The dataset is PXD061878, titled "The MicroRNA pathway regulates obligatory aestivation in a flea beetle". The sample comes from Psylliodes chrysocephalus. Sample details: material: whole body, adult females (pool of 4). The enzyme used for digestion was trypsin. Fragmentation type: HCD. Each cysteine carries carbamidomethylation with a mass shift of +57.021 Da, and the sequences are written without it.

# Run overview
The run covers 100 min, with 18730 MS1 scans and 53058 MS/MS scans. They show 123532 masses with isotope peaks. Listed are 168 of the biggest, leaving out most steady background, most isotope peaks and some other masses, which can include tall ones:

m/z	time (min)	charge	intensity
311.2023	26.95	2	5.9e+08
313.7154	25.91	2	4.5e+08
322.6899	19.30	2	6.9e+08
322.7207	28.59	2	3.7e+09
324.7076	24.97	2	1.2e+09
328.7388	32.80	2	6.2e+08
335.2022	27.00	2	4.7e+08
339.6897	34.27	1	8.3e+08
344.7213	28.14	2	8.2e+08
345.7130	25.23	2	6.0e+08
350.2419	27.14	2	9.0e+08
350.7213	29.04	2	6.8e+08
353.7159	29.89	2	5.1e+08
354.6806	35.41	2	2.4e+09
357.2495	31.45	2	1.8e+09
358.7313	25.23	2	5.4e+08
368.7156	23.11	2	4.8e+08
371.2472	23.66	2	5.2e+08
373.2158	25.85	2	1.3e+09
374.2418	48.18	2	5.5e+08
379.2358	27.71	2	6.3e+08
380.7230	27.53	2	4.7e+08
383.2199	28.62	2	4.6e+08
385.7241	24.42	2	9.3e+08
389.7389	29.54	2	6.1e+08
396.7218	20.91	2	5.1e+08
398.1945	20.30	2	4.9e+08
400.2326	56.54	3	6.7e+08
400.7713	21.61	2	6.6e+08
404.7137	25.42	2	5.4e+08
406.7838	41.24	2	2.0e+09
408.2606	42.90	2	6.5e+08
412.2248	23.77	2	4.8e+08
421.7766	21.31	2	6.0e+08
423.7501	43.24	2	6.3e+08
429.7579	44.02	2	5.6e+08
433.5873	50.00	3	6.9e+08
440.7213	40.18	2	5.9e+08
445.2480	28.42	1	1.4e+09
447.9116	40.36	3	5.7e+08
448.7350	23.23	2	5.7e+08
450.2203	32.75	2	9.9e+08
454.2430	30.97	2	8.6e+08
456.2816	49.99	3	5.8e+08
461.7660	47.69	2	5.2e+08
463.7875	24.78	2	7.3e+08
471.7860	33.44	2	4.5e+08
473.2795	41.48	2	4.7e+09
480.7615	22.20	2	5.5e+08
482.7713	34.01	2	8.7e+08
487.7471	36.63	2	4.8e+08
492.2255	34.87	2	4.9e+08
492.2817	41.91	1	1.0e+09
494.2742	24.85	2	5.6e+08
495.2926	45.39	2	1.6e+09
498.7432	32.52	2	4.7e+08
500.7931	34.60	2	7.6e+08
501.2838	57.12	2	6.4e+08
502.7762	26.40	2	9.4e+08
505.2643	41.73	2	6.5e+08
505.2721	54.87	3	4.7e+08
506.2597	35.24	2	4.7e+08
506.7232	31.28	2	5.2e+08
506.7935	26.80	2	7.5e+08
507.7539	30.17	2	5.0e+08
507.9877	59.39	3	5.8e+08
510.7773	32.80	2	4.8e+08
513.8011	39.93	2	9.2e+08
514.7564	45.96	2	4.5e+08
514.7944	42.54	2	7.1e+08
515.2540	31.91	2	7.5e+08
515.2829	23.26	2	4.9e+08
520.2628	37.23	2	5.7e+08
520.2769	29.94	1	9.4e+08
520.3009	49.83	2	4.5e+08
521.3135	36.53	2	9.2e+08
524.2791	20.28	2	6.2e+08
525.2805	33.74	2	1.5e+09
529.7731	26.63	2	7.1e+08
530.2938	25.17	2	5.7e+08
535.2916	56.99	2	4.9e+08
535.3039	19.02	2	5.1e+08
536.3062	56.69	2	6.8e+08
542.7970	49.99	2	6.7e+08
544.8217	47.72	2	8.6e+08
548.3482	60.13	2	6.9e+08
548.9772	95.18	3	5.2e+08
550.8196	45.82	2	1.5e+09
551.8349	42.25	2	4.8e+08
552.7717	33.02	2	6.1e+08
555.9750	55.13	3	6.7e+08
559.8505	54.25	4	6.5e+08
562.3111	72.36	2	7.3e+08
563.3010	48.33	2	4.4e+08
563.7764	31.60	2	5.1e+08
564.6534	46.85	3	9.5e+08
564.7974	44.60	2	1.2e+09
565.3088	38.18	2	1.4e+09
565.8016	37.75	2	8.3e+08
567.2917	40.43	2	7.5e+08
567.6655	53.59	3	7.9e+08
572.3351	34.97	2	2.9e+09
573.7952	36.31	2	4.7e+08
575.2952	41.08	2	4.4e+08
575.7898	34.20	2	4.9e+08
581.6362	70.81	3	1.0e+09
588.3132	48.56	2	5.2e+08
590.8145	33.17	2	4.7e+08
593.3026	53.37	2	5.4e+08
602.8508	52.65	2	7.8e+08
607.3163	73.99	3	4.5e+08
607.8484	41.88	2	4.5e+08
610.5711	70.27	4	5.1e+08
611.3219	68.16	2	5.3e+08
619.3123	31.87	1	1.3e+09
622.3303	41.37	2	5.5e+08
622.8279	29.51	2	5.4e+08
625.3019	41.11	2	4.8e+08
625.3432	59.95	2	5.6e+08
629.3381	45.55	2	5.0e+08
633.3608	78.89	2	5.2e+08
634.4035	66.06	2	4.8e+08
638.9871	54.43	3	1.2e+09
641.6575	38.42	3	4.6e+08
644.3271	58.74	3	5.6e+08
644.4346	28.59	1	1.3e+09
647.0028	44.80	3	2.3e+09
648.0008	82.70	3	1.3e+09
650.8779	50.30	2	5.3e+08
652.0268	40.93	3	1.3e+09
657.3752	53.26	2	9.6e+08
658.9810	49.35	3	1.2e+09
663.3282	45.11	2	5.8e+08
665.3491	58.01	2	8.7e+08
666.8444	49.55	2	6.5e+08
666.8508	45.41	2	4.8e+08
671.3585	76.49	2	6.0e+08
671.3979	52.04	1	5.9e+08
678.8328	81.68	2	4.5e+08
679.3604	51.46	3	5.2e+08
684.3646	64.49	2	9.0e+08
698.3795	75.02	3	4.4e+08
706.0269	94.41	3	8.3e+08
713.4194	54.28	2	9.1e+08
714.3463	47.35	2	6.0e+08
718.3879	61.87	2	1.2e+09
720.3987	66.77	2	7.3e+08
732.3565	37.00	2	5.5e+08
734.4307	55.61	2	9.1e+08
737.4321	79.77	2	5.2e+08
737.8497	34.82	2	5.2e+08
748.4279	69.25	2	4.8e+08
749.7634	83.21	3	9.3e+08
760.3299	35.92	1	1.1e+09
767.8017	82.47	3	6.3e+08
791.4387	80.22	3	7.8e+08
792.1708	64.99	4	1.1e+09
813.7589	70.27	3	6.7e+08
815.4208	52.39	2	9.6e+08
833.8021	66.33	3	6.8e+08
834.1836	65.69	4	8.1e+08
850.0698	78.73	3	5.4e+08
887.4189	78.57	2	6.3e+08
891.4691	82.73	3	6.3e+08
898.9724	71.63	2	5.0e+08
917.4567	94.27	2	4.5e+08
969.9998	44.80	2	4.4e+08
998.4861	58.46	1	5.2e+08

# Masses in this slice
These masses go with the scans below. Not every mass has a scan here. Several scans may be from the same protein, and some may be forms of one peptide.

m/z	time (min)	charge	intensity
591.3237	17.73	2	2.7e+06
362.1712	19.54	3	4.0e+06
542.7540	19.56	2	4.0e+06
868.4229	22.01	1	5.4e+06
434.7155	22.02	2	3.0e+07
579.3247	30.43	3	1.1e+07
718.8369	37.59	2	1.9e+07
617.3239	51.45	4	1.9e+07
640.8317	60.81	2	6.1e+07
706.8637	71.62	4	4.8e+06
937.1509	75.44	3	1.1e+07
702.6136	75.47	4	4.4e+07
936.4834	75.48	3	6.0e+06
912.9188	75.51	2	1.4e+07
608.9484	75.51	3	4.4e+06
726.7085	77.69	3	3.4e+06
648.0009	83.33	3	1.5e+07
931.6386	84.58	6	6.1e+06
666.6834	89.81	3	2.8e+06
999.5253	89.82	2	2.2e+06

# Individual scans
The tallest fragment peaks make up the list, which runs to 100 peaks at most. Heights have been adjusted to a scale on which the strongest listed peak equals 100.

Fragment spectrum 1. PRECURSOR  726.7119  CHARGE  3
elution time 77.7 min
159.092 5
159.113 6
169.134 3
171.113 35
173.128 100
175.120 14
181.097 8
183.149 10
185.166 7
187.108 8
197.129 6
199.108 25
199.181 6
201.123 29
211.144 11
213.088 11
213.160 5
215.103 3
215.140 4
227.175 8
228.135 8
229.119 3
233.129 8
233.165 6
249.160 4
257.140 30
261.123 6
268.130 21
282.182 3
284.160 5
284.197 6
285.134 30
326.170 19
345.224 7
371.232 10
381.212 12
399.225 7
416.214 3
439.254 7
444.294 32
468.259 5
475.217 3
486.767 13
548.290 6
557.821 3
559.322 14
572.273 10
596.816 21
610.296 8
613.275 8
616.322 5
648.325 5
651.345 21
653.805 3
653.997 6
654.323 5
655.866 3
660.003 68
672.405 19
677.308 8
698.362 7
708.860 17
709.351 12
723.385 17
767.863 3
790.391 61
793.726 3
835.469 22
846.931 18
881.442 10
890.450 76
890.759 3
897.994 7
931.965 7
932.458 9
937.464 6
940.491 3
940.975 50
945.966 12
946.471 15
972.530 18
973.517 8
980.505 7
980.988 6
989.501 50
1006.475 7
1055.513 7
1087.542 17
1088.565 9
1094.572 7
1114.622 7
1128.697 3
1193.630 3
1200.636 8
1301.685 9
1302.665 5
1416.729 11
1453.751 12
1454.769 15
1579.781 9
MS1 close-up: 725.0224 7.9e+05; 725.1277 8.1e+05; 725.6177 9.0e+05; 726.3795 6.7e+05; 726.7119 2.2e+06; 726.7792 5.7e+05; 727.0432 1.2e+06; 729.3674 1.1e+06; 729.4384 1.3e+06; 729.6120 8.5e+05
What it could be: {"SLPTSIYDTLDHYIDVAVR": "90%"}
Protein: Uncharacterized protein (PSYICH_LOCUS10224, A0A9P0CWY1)
Fragment annotation: 175.120 (y1), 345.224 (y3), 444.294 (y4), 559.322 (y5), 672.405 (y6), 835.469 (y7), 972.530 (y8), 486.767 (y8++), 1200.636 (y10), 1301.685 (y11), 651.345 (y11++), 1416.729 (y12), 708.860 (y12++), 1579.781 (y13), 790.391 (y13++), 846.931 (y14++), 890.450 (y15++), 940.975 (y16++), 989.501 (y17++), 660.003 (y17+++), 201.123 (b2), 399.225 (b4), 881.442 (y15-H2O++), 931.965 (y16-H2O++), 932.458 (y16-NH3++), 980.505 (y17-H2O++), 980.988 (y17-NH3++), 381.212 (b4-H2O), 173.128 (a2), 371.232 (a4), 171.113 (int(VA)), 181.097 (int(PT-H2O)), 183.149 (int(LP-CO)), 187.108 (int(DV-CO)), 197.129 (int(TL-H2O)), 199.108 (int(PT)), 211.144 (int(LP)), 215.103 (int(DV)), 215.140 (int(TL)), 229.119 (int(LD))

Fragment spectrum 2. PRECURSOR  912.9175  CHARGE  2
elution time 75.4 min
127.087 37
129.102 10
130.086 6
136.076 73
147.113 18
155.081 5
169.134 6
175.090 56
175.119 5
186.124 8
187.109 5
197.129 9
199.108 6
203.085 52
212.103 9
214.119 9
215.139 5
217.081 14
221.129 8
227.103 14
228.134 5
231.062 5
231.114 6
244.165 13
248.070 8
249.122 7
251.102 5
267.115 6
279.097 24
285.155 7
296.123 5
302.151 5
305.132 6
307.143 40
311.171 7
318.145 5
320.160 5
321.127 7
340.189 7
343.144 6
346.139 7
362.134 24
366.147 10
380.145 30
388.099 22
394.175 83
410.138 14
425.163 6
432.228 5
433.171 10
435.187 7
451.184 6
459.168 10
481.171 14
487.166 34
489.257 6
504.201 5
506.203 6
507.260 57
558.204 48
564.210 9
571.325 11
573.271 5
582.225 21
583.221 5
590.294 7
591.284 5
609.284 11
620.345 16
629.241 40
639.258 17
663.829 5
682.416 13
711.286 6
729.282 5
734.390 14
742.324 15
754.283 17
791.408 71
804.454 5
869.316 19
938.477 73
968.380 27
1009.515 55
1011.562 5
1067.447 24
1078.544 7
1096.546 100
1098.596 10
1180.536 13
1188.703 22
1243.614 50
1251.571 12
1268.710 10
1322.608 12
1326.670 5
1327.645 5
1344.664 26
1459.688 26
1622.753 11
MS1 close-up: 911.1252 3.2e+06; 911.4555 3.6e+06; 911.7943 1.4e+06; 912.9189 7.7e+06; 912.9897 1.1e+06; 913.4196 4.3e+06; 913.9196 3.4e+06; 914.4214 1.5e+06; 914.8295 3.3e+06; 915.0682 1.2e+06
What it could be: {"AMYDTFSAFGNILSCK": "99%"}
Protein: Polyadenylate-binding protein (PSYICH_LOCUS4465, A0A9P0CNQ4)
Fragment annotation: 147.113 (y1), 307.143 (y2), 394.175 (y3), 507.260 (y4), 620.345 (y5), 734.390 (y6), 791.408 (y7), 938.477 (y8), 1009.515 (y9), 1096.546 (y10), 1243.614 (y11), 1344.664 (y12), 1459.688 (y13), 1622.753 (y14), 203.085 (b2), 366.147 (b3), 481.171 (b4), 582.225 (b5), 129.102 (y1-H2O), 130.086 (y1-NH3), 1078.544 (y10-H2O), 1327.645 (y12-NH3), 663.829 (y12-H2O++), 564.210 (b5-H2O), 711.286 (b6-H2O), 175.090 (a2), 217.081 (int(DT)), 221.129 (int(TF-CO)), 228.134 (int(NI)), 231.114 (int(TF-H2O)), 248.070 (int(SC)), 249.122 (int(TF)), 251.102 (int(YD-CO)), 279.097 (int(YD)), 285.155 (int(GNI)), 362.134 (int(YDT-H2O)), 380.145 (int(YDT)), 410.138 (int(MYD)), 451.184 (int(DTFS)), 136.076 (Y immonium)

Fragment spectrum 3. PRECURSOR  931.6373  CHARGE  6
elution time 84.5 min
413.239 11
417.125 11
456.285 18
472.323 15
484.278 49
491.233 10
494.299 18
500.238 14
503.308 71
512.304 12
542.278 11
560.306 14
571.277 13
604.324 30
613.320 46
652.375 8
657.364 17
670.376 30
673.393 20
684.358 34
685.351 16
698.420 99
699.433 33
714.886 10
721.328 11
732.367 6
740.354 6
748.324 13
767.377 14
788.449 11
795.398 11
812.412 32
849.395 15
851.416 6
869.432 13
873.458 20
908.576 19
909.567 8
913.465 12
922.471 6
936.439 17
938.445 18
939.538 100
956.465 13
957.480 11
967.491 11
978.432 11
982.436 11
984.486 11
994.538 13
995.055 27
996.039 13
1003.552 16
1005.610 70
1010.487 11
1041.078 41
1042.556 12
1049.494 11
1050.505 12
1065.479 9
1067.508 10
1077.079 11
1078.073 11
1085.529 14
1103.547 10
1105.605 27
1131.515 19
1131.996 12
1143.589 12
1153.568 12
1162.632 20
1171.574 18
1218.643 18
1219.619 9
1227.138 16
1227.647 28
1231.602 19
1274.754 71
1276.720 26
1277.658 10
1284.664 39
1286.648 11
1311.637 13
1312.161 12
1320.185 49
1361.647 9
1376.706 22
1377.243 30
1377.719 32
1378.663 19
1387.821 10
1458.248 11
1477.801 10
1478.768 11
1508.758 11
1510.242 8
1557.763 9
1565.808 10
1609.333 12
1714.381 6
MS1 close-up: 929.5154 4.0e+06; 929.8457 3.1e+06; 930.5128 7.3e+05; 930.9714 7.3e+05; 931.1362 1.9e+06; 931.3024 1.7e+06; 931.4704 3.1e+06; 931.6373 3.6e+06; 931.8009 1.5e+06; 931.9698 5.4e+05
What it could be: none found

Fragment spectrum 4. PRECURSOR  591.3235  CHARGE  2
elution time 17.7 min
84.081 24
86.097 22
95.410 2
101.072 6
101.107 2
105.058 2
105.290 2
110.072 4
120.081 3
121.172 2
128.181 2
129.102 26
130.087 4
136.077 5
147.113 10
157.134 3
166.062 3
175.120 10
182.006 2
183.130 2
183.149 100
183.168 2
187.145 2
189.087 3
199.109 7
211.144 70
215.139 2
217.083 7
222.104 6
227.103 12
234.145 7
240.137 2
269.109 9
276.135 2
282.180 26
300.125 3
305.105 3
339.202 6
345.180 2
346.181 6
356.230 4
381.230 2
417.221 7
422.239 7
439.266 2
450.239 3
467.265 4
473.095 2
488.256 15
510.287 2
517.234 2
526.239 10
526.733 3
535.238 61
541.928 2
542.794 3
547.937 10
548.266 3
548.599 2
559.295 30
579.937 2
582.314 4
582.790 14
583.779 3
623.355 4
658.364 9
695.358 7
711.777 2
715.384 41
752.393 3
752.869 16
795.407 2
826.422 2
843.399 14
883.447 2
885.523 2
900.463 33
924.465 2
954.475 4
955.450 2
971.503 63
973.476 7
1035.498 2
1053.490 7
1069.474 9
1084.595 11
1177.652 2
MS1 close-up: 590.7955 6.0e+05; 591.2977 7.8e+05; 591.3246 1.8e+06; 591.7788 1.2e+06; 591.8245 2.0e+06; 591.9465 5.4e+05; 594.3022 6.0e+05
What it could be: {"PLAGQGVAAAGNR": "99%"}
Protein: Polyadenylate-binding protein (PSYICH_LOCUS4465, A0A9P0CNQ4)
Fragment annotation: 175.120 (y1), 346.181 (y3), 417.221 (y4), 488.256 (y5), 559.295 (y6), 658.364 (y7), 715.384 (y8), 900.463 (y10), 971.503 (y11), 1084.595 (y12), 542.794 (y12++), 211.144 (b2), 282.180 (b3), 339.202 (b4), 467.265 (b5), 623.355 (b7), 826.422 (y9-NH3), 883.447 (y10-NH3), 954.475 (y11-NH3), 450.239 (b5-NH3), 183.149 (a2), 439.266 (a5), 582.314 (precursor-H2O++), 86.097 (L/I immonium), 101.072 (Q immonium)

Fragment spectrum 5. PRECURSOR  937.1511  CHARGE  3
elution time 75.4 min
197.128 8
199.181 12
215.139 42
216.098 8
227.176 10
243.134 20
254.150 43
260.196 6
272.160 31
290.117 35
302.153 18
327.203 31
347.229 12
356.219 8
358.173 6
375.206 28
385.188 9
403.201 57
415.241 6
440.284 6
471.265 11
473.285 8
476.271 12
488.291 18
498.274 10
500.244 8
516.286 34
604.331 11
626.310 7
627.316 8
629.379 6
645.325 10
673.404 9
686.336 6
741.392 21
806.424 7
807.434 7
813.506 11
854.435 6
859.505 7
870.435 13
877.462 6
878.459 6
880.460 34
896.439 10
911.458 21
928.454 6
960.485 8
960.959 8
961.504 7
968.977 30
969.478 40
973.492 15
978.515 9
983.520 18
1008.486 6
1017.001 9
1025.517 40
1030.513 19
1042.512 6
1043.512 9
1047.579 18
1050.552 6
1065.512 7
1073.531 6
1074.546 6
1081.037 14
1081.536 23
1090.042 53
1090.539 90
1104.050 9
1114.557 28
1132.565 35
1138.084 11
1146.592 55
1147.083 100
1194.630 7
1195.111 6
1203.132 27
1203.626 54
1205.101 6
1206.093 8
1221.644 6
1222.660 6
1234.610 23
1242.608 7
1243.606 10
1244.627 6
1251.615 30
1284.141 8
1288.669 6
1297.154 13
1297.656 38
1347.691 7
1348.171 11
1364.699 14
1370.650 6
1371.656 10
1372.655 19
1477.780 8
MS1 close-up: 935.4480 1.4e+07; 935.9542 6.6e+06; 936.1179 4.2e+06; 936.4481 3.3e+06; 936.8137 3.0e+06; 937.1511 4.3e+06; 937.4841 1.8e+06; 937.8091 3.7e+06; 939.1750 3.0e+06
What it could be: {"ITGMLLEIDNTELLHMLEHQESLK with an M+2 precursor": "99%"}
Protein: Polyadenylate-binding protein (PSYICH_LOCUS4465, A0A9P0CNQ4)
Fragment annotation: 260.196 (y2), 347.229 (y3), 476.271 (y4), 604.331 (y5), 741.392 (y6), 870.435 (y7), 983.520 (y8), 1114.557 (y9), 1251.615 (y10), 626.310 (y10++), 1364.699 (y11), 1477.780 (y12), 854.435 (y14++), 911.458 (y15++), 968.977 (y16++), 1025.517 (y17++), 1090.042 (y18++), 1146.592 (y19++), 1203.132 (y20++), 1297.154 (y22++), 1347.691 (y23++), 215.139 (b2), 272.160 (b3), 403.201 (b4), 516.286 (b5), 1017.001 (y17-NH3++), 1081.037 (y18-H2O++), 1081.536 (y18-NH3++), 197.128 (b2-H2O), 254.150 (b3-H2O), 385.188 (b4-H2O), 498.274 (b5-H2O), 375.206 (a4), 488.291 (a5), 199.181 (int(LL-CO)), 216.098 (int(NT)), 227.176 (int(LL)), 243.134 (int(LE)), 290.117 (int(TGM)), 302.153 (int(GML)), 356.219 (int(LLE)), 415.241 (int(GMLL)), 969.478 (y16++ isotope), 1090.539 (y18++ isotope), 1203.626 (y20++ isotope), 1297.656 (y22++ isotope)

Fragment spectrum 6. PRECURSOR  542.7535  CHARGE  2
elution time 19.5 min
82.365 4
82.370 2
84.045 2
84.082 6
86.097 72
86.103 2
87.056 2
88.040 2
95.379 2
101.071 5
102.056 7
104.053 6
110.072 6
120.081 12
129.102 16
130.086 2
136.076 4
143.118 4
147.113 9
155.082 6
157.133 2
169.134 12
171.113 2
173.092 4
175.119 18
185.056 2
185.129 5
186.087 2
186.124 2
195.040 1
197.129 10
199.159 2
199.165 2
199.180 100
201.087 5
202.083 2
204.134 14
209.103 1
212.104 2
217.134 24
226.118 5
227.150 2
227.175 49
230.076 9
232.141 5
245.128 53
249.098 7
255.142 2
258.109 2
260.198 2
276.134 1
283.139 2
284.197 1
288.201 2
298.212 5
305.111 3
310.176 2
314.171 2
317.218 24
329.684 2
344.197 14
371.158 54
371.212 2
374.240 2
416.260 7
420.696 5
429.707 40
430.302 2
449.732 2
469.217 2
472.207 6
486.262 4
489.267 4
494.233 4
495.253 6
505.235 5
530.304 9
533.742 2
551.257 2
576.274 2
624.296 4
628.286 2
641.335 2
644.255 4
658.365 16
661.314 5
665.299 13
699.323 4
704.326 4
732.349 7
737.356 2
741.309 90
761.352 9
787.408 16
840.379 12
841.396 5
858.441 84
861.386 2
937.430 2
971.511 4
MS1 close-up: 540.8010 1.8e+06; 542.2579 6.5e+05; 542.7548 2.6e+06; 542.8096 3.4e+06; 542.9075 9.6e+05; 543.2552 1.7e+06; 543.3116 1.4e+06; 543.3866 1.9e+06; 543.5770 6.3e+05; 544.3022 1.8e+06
What it could be: {"FPVPGDCHR": "99%"}
Protein: Chitin-binding type-2 domain-containing protein (PSYICH_LOCUS1816, A0A9P0CDL5)
Fragment annotation: 175.119 (y1), 472.207 (y3), 644.255 (y5), 741.309 (y6), 371.158 (y6++), 840.379 (y7), 420.696 (y7++), 937.430 (y8), 469.217 (y8++), 245.128 (b2), 344.197 (b3), 217.134 (a2), 88.040 (D immonium), 110.072 (H immonium), 120.081 (F immonium)
Probably mixed in: IIAEQNGAIR (2+), giving 227.175 (b2), 288.201 (y2), 298.212 (b3), 416.260 (y4), 530.304 (y5), 658.365 (y6), 787.408 (y7), 858.441 (y8)

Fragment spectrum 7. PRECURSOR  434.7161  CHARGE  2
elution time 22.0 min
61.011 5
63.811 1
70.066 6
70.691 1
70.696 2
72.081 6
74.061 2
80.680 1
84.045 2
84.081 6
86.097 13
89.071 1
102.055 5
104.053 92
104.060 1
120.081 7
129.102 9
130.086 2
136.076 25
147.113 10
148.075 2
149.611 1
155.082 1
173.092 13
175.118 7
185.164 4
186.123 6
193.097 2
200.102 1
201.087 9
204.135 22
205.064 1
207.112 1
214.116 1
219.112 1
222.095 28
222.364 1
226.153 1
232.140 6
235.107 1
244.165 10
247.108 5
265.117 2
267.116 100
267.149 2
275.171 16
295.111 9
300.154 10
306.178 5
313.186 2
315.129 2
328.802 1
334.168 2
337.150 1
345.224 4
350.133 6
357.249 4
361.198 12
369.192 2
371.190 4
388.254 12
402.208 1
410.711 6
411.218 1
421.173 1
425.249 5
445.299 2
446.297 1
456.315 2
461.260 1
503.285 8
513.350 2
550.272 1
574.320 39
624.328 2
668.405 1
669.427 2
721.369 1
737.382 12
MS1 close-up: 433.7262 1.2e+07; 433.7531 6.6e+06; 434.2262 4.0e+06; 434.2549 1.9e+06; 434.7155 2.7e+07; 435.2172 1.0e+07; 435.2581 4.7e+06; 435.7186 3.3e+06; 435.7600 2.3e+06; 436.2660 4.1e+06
What it could be: {"MYADLAGK": "99%"}
Protein: Polyadenylate-binding protein (PSYICH_LOCUS4465, A0A9P0CNQ4)
Fragment annotation: 147.113 (y1), 204.135 (y2), 275.171 (y3), 388.254 (y4), 503.285 (y5), 574.320 (y6), 737.382 (y7), 369.192 (y7++), 295.111 (b2), 129.102 (y1-H2O), 130.086 (y1-NH3), 186.123 (y2-H2O), 267.116 (a2), 207.112 (int(YA-CO)), 235.107 (int(YA)), 300.154 (int(ADL)), 350.133 (int(YAD)), 371.190 (int(ADLA)), 84.081 (K-NH3 immonium), 86.097 (L/I immonium), 104.053 (M immonium), 136.076 (Y immonium)

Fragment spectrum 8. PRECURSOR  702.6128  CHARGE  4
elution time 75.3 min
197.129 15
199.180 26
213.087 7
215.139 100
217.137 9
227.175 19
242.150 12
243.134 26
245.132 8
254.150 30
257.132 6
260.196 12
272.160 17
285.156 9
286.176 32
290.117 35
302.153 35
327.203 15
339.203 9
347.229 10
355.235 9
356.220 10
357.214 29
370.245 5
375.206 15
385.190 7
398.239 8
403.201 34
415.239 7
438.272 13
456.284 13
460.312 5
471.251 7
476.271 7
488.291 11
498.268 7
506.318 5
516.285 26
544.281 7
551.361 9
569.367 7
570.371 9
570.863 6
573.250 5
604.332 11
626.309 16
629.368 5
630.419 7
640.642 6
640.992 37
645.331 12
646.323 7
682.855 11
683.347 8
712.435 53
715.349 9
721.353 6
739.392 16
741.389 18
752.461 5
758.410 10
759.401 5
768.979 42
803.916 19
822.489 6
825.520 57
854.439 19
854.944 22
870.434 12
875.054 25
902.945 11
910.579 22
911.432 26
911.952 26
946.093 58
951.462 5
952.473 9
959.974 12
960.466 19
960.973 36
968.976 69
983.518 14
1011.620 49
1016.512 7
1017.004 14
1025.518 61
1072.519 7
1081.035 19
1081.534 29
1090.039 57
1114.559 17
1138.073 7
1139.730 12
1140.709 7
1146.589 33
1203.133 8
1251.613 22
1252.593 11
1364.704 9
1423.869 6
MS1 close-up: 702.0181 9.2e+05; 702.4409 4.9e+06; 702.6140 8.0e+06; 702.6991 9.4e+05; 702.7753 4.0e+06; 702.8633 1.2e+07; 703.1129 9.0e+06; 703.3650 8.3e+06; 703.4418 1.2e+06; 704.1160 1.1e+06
What it could be: {"ITGMLLEIDNTELLHMLEHQESLK": "99%"}
Protein: Polyadenylate-binding protein (PSYICH_LOCUS4465, A0A9P0CNQ4)
Fragment annotation: 260.196 (y2), 347.229 (y3), 476.271 (y4), 604.332 (y5), 741.389 (y6), 870.434 (y7), 983.518 (y8), 1114.559 (y9), 1251.613 (y10), 626.309 (y10++), 1364.704 (y11), 682.855 (y11++), 739.392 (y12++), 803.916 (y13++), 854.439 (y14++), 968.976 (y16++), 646.323 (y16+++), 1025.518 (y17++), 1090.039 (y18++), 1146.589 (y19++), 1203.133 (y20++), 215.139 (b2), 272.160 (b3), 403.201 (b4), 516.285 (b5), 629.368 (b6), 758.410 (b7), 902.945 (y15-NH3++), 959.974 (y16-H2O++), 960.466 (y16-NH3++), 1016.512 (y17-H2O++), 1017.004 (y17-NH3++), 1081.035 (y18-H2O++), 1081.534 (y18-NH3++), 1138.073 (y19-NH3++), 197.129 (b2-H2O), 254.150 (b3-H2O), 385.190 (b4-H2O), 498.268 (b5-H2O), 375.206 (a4), 488.291 (a5), 199.180 (int(LL-CO)), 217.137 (int(ML-CO)), 227.175 (int(LL)), 243.134 (int(LE)), 245.132 (int(ML)), 290.117 (int(TGM)), 302.153 (int(GML)), 356.220 (int(LLE)), 415.239 (int(GMLL)), 854.944 (y14++ isotope), 960.973 (y16-NH3++ isotope)
Probably mixed in: TLAAVLLGNIKPNAVGLSLIK (3+), giving 286.176 (b3), 357.214 (b4), 456.284 (b5), 460.312 (y4), 569.367 (b6), 630.419 (y6), 1011.620 (y10), 1423.869 (y14)

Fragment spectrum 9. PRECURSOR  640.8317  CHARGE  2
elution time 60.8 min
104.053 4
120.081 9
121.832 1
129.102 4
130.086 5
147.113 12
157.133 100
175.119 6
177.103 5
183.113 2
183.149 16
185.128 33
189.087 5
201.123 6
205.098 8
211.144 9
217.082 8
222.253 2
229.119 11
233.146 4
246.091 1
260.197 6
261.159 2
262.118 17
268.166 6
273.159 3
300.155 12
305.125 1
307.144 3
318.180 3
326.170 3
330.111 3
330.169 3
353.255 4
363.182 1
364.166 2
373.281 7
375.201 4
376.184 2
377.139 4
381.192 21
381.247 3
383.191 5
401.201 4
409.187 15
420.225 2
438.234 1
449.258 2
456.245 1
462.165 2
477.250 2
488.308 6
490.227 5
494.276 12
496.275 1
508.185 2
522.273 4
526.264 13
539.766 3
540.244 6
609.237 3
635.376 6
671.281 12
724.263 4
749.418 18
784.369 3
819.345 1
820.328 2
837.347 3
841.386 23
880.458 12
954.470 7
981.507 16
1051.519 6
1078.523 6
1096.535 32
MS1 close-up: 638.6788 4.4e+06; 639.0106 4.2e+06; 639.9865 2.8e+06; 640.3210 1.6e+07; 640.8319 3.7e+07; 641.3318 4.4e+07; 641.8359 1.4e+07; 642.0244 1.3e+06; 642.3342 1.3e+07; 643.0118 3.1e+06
What it could be: {"ALDTMNFDLIK": "65%", "ALDTMNFDLLK": "35%"}
Protein: Polyadenylate-binding protein (PSYICH_LOCUS4465, A0A9P0CNQ4)
Fragment annotation, taking the likeliest candidate: 147.113 (y1), 260.197 (y2), 373.281 (y3), 488.308 (y4), 635.376 (y5), 749.418 (y6), 880.458 (y7), 981.507 (y8), 1096.535 (y9), 185.128 (b2), 300.155 (b3), 401.201 (b4), 129.102 (y1-H2O), 130.086 (y1-NH3), 1078.523 (y9-H2O), 539.766 (y9-H2O++), 383.191 (b4-H2O), 157.133 (a2), 189.087 (int(DT-CO)), 201.123 (int(LD-CO)), 217.082 (int(DT)), 229.119 (int(LD)), 246.091 (int(MN)), 262.118 (int(NF)), 376.184 (int(FDL)), 462.165 (int(DTMN)), 490.227 (int(NFDL)), 508.185 (int(MNFD)), 104.053 (M immonium), 120.081 (F immonium)

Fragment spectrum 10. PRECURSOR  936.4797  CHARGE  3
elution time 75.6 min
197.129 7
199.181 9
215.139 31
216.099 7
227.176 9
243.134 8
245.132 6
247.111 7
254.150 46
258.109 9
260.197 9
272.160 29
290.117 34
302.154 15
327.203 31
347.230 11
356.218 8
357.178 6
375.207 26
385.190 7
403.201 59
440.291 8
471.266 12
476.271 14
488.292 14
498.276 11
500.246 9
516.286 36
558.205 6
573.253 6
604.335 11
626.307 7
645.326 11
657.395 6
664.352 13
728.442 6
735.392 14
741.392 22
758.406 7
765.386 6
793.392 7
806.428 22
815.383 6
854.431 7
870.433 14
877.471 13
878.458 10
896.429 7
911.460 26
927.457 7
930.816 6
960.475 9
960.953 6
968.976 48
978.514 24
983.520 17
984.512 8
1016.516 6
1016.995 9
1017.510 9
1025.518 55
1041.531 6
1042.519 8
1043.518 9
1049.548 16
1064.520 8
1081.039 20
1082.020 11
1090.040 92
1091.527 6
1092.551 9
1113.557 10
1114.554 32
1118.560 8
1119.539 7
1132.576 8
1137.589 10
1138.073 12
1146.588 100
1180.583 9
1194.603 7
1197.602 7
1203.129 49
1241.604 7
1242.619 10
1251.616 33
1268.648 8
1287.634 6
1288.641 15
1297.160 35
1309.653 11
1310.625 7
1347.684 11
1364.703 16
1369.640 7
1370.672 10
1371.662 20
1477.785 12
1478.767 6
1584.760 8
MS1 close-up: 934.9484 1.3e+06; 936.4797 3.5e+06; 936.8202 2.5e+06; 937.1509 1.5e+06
The same neutral mass as scan 8, in a different charge state and at about the same time. The peaks in common include scan 8's y10++, y11, y14++, y16++, y17++, y18++, y19++ and y20++.
What it could be: {"ITGMLLEIDNTELLHMLEHQESLK": "99%"}
Protein: Polyadenylate-binding protein (PSYICH_LOCUS4465, A0A9P0CNQ4)
Fragment annotation: 260.197 (y2), 347.230 (y3), 476.271 (y4), 604.335 (y5), 741.392 (y6), 870.433 (y7), 983.520 (y8), 1114.554 (y9), 1251.616 (y10), 626.307 (y10++), 1364.703 (y11), 1477.785 (y12), 854.431 (y14++), 911.460 (y15++), 968.976 (y16++), 1025.518 (y17++), 1090.040 (y18++), 1146.588 (y19++), 1203.129 (y20++), 1268.648 (y21++), 1297.160 (y22++), 1347.684 (y23++), 215.139 (b2), 272.160 (b3), 403.201 (b4), 516.286 (b5), 758.406 (b7), 960.475 (y16-NH3++), 1016.516 (y17-H2O++), 1016.995 (y17-NH3++), 1081.039 (y18-H2O++), 1137.589 (y19-H2O++), 1138.073 (y19-NH3++), 1194.603 (y20-NH3++), 1288.641 (y22-NH3++), 197.129 (b2-H2O), 254.150 (b3-H2O), 385.190 (b4-H2O), 498.276 (b5-H2O), 375.207 (a4), 488.292 (a5), 930.816 (precursor-NH3+++), 199.181 (int(LL-CO)), 216.099 (int(NT)), 227.176 (int(LL)), 243.134 (int(LE)), 245.132 (int(ML)), 258.109 (int(QE)), 290.117 (int(TGM)), 302.154 (int(GML)), 356.218 (int(LLE))

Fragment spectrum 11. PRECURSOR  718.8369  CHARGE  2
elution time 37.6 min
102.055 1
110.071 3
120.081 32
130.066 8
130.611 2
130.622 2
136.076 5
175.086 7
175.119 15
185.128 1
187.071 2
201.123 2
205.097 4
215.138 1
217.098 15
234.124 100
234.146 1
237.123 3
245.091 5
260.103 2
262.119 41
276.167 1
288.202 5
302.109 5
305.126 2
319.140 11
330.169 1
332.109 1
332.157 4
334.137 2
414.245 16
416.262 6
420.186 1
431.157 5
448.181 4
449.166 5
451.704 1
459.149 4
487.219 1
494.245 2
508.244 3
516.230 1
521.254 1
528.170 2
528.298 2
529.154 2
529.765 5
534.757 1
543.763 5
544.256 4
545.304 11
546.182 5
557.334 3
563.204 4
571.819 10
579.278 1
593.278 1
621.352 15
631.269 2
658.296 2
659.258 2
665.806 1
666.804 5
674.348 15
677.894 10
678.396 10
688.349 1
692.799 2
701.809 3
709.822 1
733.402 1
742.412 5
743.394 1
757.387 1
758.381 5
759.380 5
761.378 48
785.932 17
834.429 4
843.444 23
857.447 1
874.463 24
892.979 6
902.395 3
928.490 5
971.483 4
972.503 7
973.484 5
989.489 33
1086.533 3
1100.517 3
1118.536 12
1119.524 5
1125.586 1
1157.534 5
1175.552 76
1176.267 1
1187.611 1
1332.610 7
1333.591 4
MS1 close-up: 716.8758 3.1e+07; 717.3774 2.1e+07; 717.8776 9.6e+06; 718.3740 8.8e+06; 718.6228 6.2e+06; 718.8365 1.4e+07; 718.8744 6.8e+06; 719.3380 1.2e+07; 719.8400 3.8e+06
What it could be: {"NFGEDLSEEQLR": "99%"}
Protein: Polyadenylate-binding protein (PSYICH_LOCUS4465, A0A9P0CNQ4)
Fragment annotation: 175.119 (y1), 288.202 (y2), 416.262 (y3), 545.304 (y4), 674.348 (y5), 761.378 (y6), 874.463 (y7), 989.489 (y8), 1118.536 (y9), 1175.552 (y10), 262.119 (b2), 319.140 (b3), 448.181 (b4), 563.204 (b5), 971.483 (y8-H2O), 1100.517 (y9-H2O), 1157.534 (y10-H2O), 579.278 (y10-H2O++), 245.091 (b2-NH3), 431.157 (b4-NH3), 546.182 (b5-NH3), 234.124 (a2), 420.186 (a4), 187.071 (int(GE)), 201.123 (int(LS)), 205.097 (int(FG)), 334.137 (int(FGE)), 449.166 (int(FGED)), 102.055 (E immonium), 120.081 (F immonium)

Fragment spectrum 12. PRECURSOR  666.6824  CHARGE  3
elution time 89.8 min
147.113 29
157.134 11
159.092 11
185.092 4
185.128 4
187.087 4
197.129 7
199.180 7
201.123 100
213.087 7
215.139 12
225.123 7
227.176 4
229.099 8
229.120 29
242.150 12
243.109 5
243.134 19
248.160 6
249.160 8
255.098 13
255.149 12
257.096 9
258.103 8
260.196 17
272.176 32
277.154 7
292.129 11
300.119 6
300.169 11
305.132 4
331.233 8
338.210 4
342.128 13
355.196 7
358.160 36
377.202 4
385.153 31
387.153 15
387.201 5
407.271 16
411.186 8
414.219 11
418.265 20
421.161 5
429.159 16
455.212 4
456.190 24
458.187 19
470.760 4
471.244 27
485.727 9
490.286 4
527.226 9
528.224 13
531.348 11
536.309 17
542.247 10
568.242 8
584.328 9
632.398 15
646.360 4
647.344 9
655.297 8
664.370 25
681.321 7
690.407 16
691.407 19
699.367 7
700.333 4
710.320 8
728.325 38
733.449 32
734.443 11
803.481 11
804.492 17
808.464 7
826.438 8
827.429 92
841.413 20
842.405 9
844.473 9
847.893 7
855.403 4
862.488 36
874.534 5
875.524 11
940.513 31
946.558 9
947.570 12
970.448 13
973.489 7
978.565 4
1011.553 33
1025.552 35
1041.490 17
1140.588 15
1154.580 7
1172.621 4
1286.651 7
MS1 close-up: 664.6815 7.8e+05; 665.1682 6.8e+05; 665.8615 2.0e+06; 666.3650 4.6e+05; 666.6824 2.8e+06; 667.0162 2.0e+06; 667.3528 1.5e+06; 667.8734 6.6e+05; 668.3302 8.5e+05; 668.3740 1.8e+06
What it could be: {"DIELLQNFYETTLSALK": "90%"}
Protein: PCI domain-containing protein (PSYICH_LOCUS860, A0A9P0CEK0)
Fragment annotation: 147.113 (y1), 260.196 (y2), 331.233 (y3), 418.265 (y4), 531.348 (y5), 632.398 (y6), 733.449 (y7), 862.488 (y8), 1025.552 (y9), 1172.621 (y10), 1286.651 (y11), 229.120 (b2), 358.160 (b3), 471.244 (b4), 584.328 (b5), 826.438 (b7), 973.489 (b8), 844.473 (y8-H2O), 201.123 (a2)

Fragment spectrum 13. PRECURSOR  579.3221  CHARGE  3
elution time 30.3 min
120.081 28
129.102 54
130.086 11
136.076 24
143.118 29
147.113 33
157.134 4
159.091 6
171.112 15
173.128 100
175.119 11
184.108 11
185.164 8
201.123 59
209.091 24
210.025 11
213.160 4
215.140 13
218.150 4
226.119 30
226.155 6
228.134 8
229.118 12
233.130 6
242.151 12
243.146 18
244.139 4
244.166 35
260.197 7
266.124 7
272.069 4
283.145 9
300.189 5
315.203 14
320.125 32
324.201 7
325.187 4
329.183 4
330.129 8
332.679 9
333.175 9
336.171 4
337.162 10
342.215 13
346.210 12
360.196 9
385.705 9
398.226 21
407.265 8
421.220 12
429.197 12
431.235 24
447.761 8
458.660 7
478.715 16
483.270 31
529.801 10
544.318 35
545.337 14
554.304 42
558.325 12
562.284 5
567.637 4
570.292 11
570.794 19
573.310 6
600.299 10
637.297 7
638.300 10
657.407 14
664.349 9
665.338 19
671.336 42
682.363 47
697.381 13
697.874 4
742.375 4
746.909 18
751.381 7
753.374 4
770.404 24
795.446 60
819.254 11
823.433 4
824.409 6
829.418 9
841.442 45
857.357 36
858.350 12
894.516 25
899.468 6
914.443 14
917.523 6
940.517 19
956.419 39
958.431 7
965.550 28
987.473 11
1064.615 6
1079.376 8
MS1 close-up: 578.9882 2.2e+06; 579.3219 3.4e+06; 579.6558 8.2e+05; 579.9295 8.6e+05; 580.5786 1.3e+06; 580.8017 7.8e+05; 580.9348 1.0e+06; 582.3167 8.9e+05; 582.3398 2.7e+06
What it could be: {"NKVEEAVAVLQAHQAK with an M+1 precursor": "99%"}
Protein: Polyadenylate-binding protein (PSYICH_LOCUS4465, A0A9P0CNQ4)
Fragment annotation: 147.113 (y1), 218.150 (y2), 346.210 (y3), 483.270 (y4), 554.304 (y5), 682.363 (y6), 795.446 (y7), 398.226 (y7++), 894.516 (y8), 447.761 (y8++), 965.550 (y9), 1064.615 (y10), 697.381 (y13++), 746.909 (y14++), 243.146 (b2), 342.215 (b3), 600.299 (b5), 671.336 (b6), 336.171 (b6++), 770.404 (b7), 385.705 (b7++), 841.442 (b8), 421.220 (b8++), 940.517 (b9), 129.102 (y1-H2O), 130.086 (y1-NH3), 201.123 (y2-NH3), 329.183 (y3-NH3), 665.338 (y6-NH3), 333.175 (y6-NH3++), 226.119 (b2-NH3), 324.201 (b3-H2O), 325.187 (b3-NH3), 753.374 (b7-NH3), 823.433 (b8-H2O), 824.409 (b8-NH3), 573.310 (precursor-NH3+++), 143.118 (int(AV-CO)), 171.112 (int(AV)), 185.164 (int(VL-CO)), 213.160 (int(VL)), 229.118 (int(VE)), 242.151 (int(LQ)), 266.124 (int(HQ)), 330.129 (int(EEA)), 337.162 (int(QAH)), 429.197 (int(VEEA))

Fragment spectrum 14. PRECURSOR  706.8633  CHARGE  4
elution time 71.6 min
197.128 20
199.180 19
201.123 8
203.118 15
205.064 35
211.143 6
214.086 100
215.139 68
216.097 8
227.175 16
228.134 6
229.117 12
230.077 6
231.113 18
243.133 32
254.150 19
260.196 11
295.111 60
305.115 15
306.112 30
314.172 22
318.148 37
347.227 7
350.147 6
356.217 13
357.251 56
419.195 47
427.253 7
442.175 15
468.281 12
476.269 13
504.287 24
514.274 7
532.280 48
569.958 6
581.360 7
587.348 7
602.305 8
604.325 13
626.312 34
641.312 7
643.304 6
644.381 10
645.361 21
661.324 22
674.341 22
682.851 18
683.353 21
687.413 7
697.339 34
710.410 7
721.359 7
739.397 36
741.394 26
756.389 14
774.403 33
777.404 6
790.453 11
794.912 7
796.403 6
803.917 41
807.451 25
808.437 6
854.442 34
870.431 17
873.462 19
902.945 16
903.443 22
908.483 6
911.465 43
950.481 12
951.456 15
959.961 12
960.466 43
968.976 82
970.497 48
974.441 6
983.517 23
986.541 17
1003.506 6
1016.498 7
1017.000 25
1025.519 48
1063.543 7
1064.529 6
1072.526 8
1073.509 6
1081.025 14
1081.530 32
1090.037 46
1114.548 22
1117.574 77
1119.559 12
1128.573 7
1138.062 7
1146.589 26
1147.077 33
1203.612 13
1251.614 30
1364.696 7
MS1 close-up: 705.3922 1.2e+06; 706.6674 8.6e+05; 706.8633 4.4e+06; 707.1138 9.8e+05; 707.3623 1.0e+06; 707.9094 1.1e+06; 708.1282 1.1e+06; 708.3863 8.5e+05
What it could be: {"ITGM[+15.9949]LLEIDNTELLHMLEHQESLK with an M+1 precursor": "99%"}
Protein: Polyadenylate-binding protein (PSYICH_LOCUS4465, A0A9P0CNQ4)
Fragment annotation: 260.196 (y2), 347.227 (y3), 476.269 (y4), 604.325 (y5), 741.394 (y6), 870.431 (y7), 983.517 (y8), 1114.548 (y9), 1251.614 (y10), 626.312 (y10++), 1364.696 (y11), 682.851 (y11++), 739.397 (y12++), 803.917 (y13++), 854.442 (y14++), 569.958 (y14+++), 911.465 (y15++), 968.976 (y16++), 1025.519 (y17++), 1090.037 (y18++), 1146.589 (y19++), 215.139 (b2), 419.195 (b4), 532.280 (b5), 645.361 (b6), 774.403 (b7), 674.341 (y11-NH3++), 794.912 (y13-H2O++), 902.945 (y15-NH3++), 959.961 (y16-H2O++), 960.466 (y16-NH3++), 1016.498 (y17-H2O++), 1017.000 (y17-NH3++), 1081.025 (y18-H2O++), 1081.530 (y18-NH3++), 1138.062 (y19-NH3++), 197.128 (b2-H2O), 254.150 (b3-H2O), 468.281 (b5-CH4SO), 514.274 (b5-H2O), 710.410 (b7-CH4SO), 756.389 (b7-H2O), 504.287 (a5), 199.180 (int(LL-CO)), 201.123 (int(SL)), 205.064 (int(GM[+15.9949])), 216.097 (int(NT)), 227.175 (int(LL)), 229.117 (int(ID)), 230.077 (int(DN)), 243.133 (int(LE)), 306.112 (int(TGM[+15.9949])), 318.148 (int(GM[+15.9949]L)), 356.217 (int(LLE)), 683.353 (y11++ isotope), 903.443 (y15-NH3++ isotope)

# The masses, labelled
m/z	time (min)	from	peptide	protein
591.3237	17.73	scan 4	PLAGQGVAAAGNR	Polyadenylate-binding protein (A0A9P0CNQ4)
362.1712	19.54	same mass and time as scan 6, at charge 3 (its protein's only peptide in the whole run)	FPVPGDCHR	Chitin-binding type-2 domain-containing protein (A0A9P0CDL5) (rests on one peptide)
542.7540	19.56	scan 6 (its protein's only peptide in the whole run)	FPVPGDCHR	Chitin-binding type-2 domain-containing protein (A0A9P0CDL5) (rests on one peptide)
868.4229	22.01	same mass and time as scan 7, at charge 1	MYADLAGK	Polyadenylate-binding protein (A0A9P0CNQ4)
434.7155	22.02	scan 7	MYADLAGK	Polyadenylate-binding protein (A0A9P0CNQ4)
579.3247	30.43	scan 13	NKVEEAVAVLQAHQAK with an M+1 precursor	Polyadenylate-binding protein (A0A9P0CNQ4)
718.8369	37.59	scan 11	NFGEDLSEEQLR	Polyadenylate-binding protein (A0A9P0CNQ4)
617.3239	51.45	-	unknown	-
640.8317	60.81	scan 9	ALDTMNFDLIK (I or L uncertain)	Polyadenylate-binding protein (A0A9P0CNQ4)
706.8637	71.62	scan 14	ITGM[+15.9949]LLEIDNTELLHMLEHQESLK with an M+1 precursor	Polyadenylate-binding protein (A0A9P0CNQ4)
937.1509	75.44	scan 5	ITGMLLEIDNTELLHMLEHQESLK with an M+2 precursor	Polyadenylate-binding protein (A0A9P0CNQ4)
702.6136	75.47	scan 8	ITGMLLEIDNTELLHMLEHQESLK	Polyadenylate-binding protein (A0A9P0CNQ4)
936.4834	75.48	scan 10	ITGMLLEIDNTELLHMLEHQESLK	Polyadenylate-binding protein (A0A9P0CNQ4)
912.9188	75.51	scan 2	AMYDTFSAFGNILSCK	Polyadenylate-binding protein (A0A9P0CNQ4)
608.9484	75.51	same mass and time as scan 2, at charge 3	AMYDTFSAFGNILSCK	Polyadenylate-binding protein (A0A9P0CNQ4)
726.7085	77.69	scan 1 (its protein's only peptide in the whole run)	SLPTSIYDTLDHYIDVAVR	Uncharacterized protein (A0A9P0CWY1) (rests on one peptide)
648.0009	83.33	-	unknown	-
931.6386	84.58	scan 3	unknown	-
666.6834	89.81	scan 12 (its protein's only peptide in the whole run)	DIELLQNFYETTLSALK	PCI domain-containing protein (A0A9P0CEK0) (rests on one peptide)
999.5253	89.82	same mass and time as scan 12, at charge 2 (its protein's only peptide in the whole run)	DIELLQNFYETTLSALK	PCI domain-containing protein (A0A9P0CEK0) (rests on one peptide)

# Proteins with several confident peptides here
- Scans 2, 4, 5, 7, 8, 9, 10, 11, 13 and 14: 7 peptides of Polyadenylate-binding protein (PSYICH_LOCUS4465, A0A9P0CNQ4). These scans cover residues 68-78, 114-129, 198-209, 492-504 and 569-616 of its 626 residues.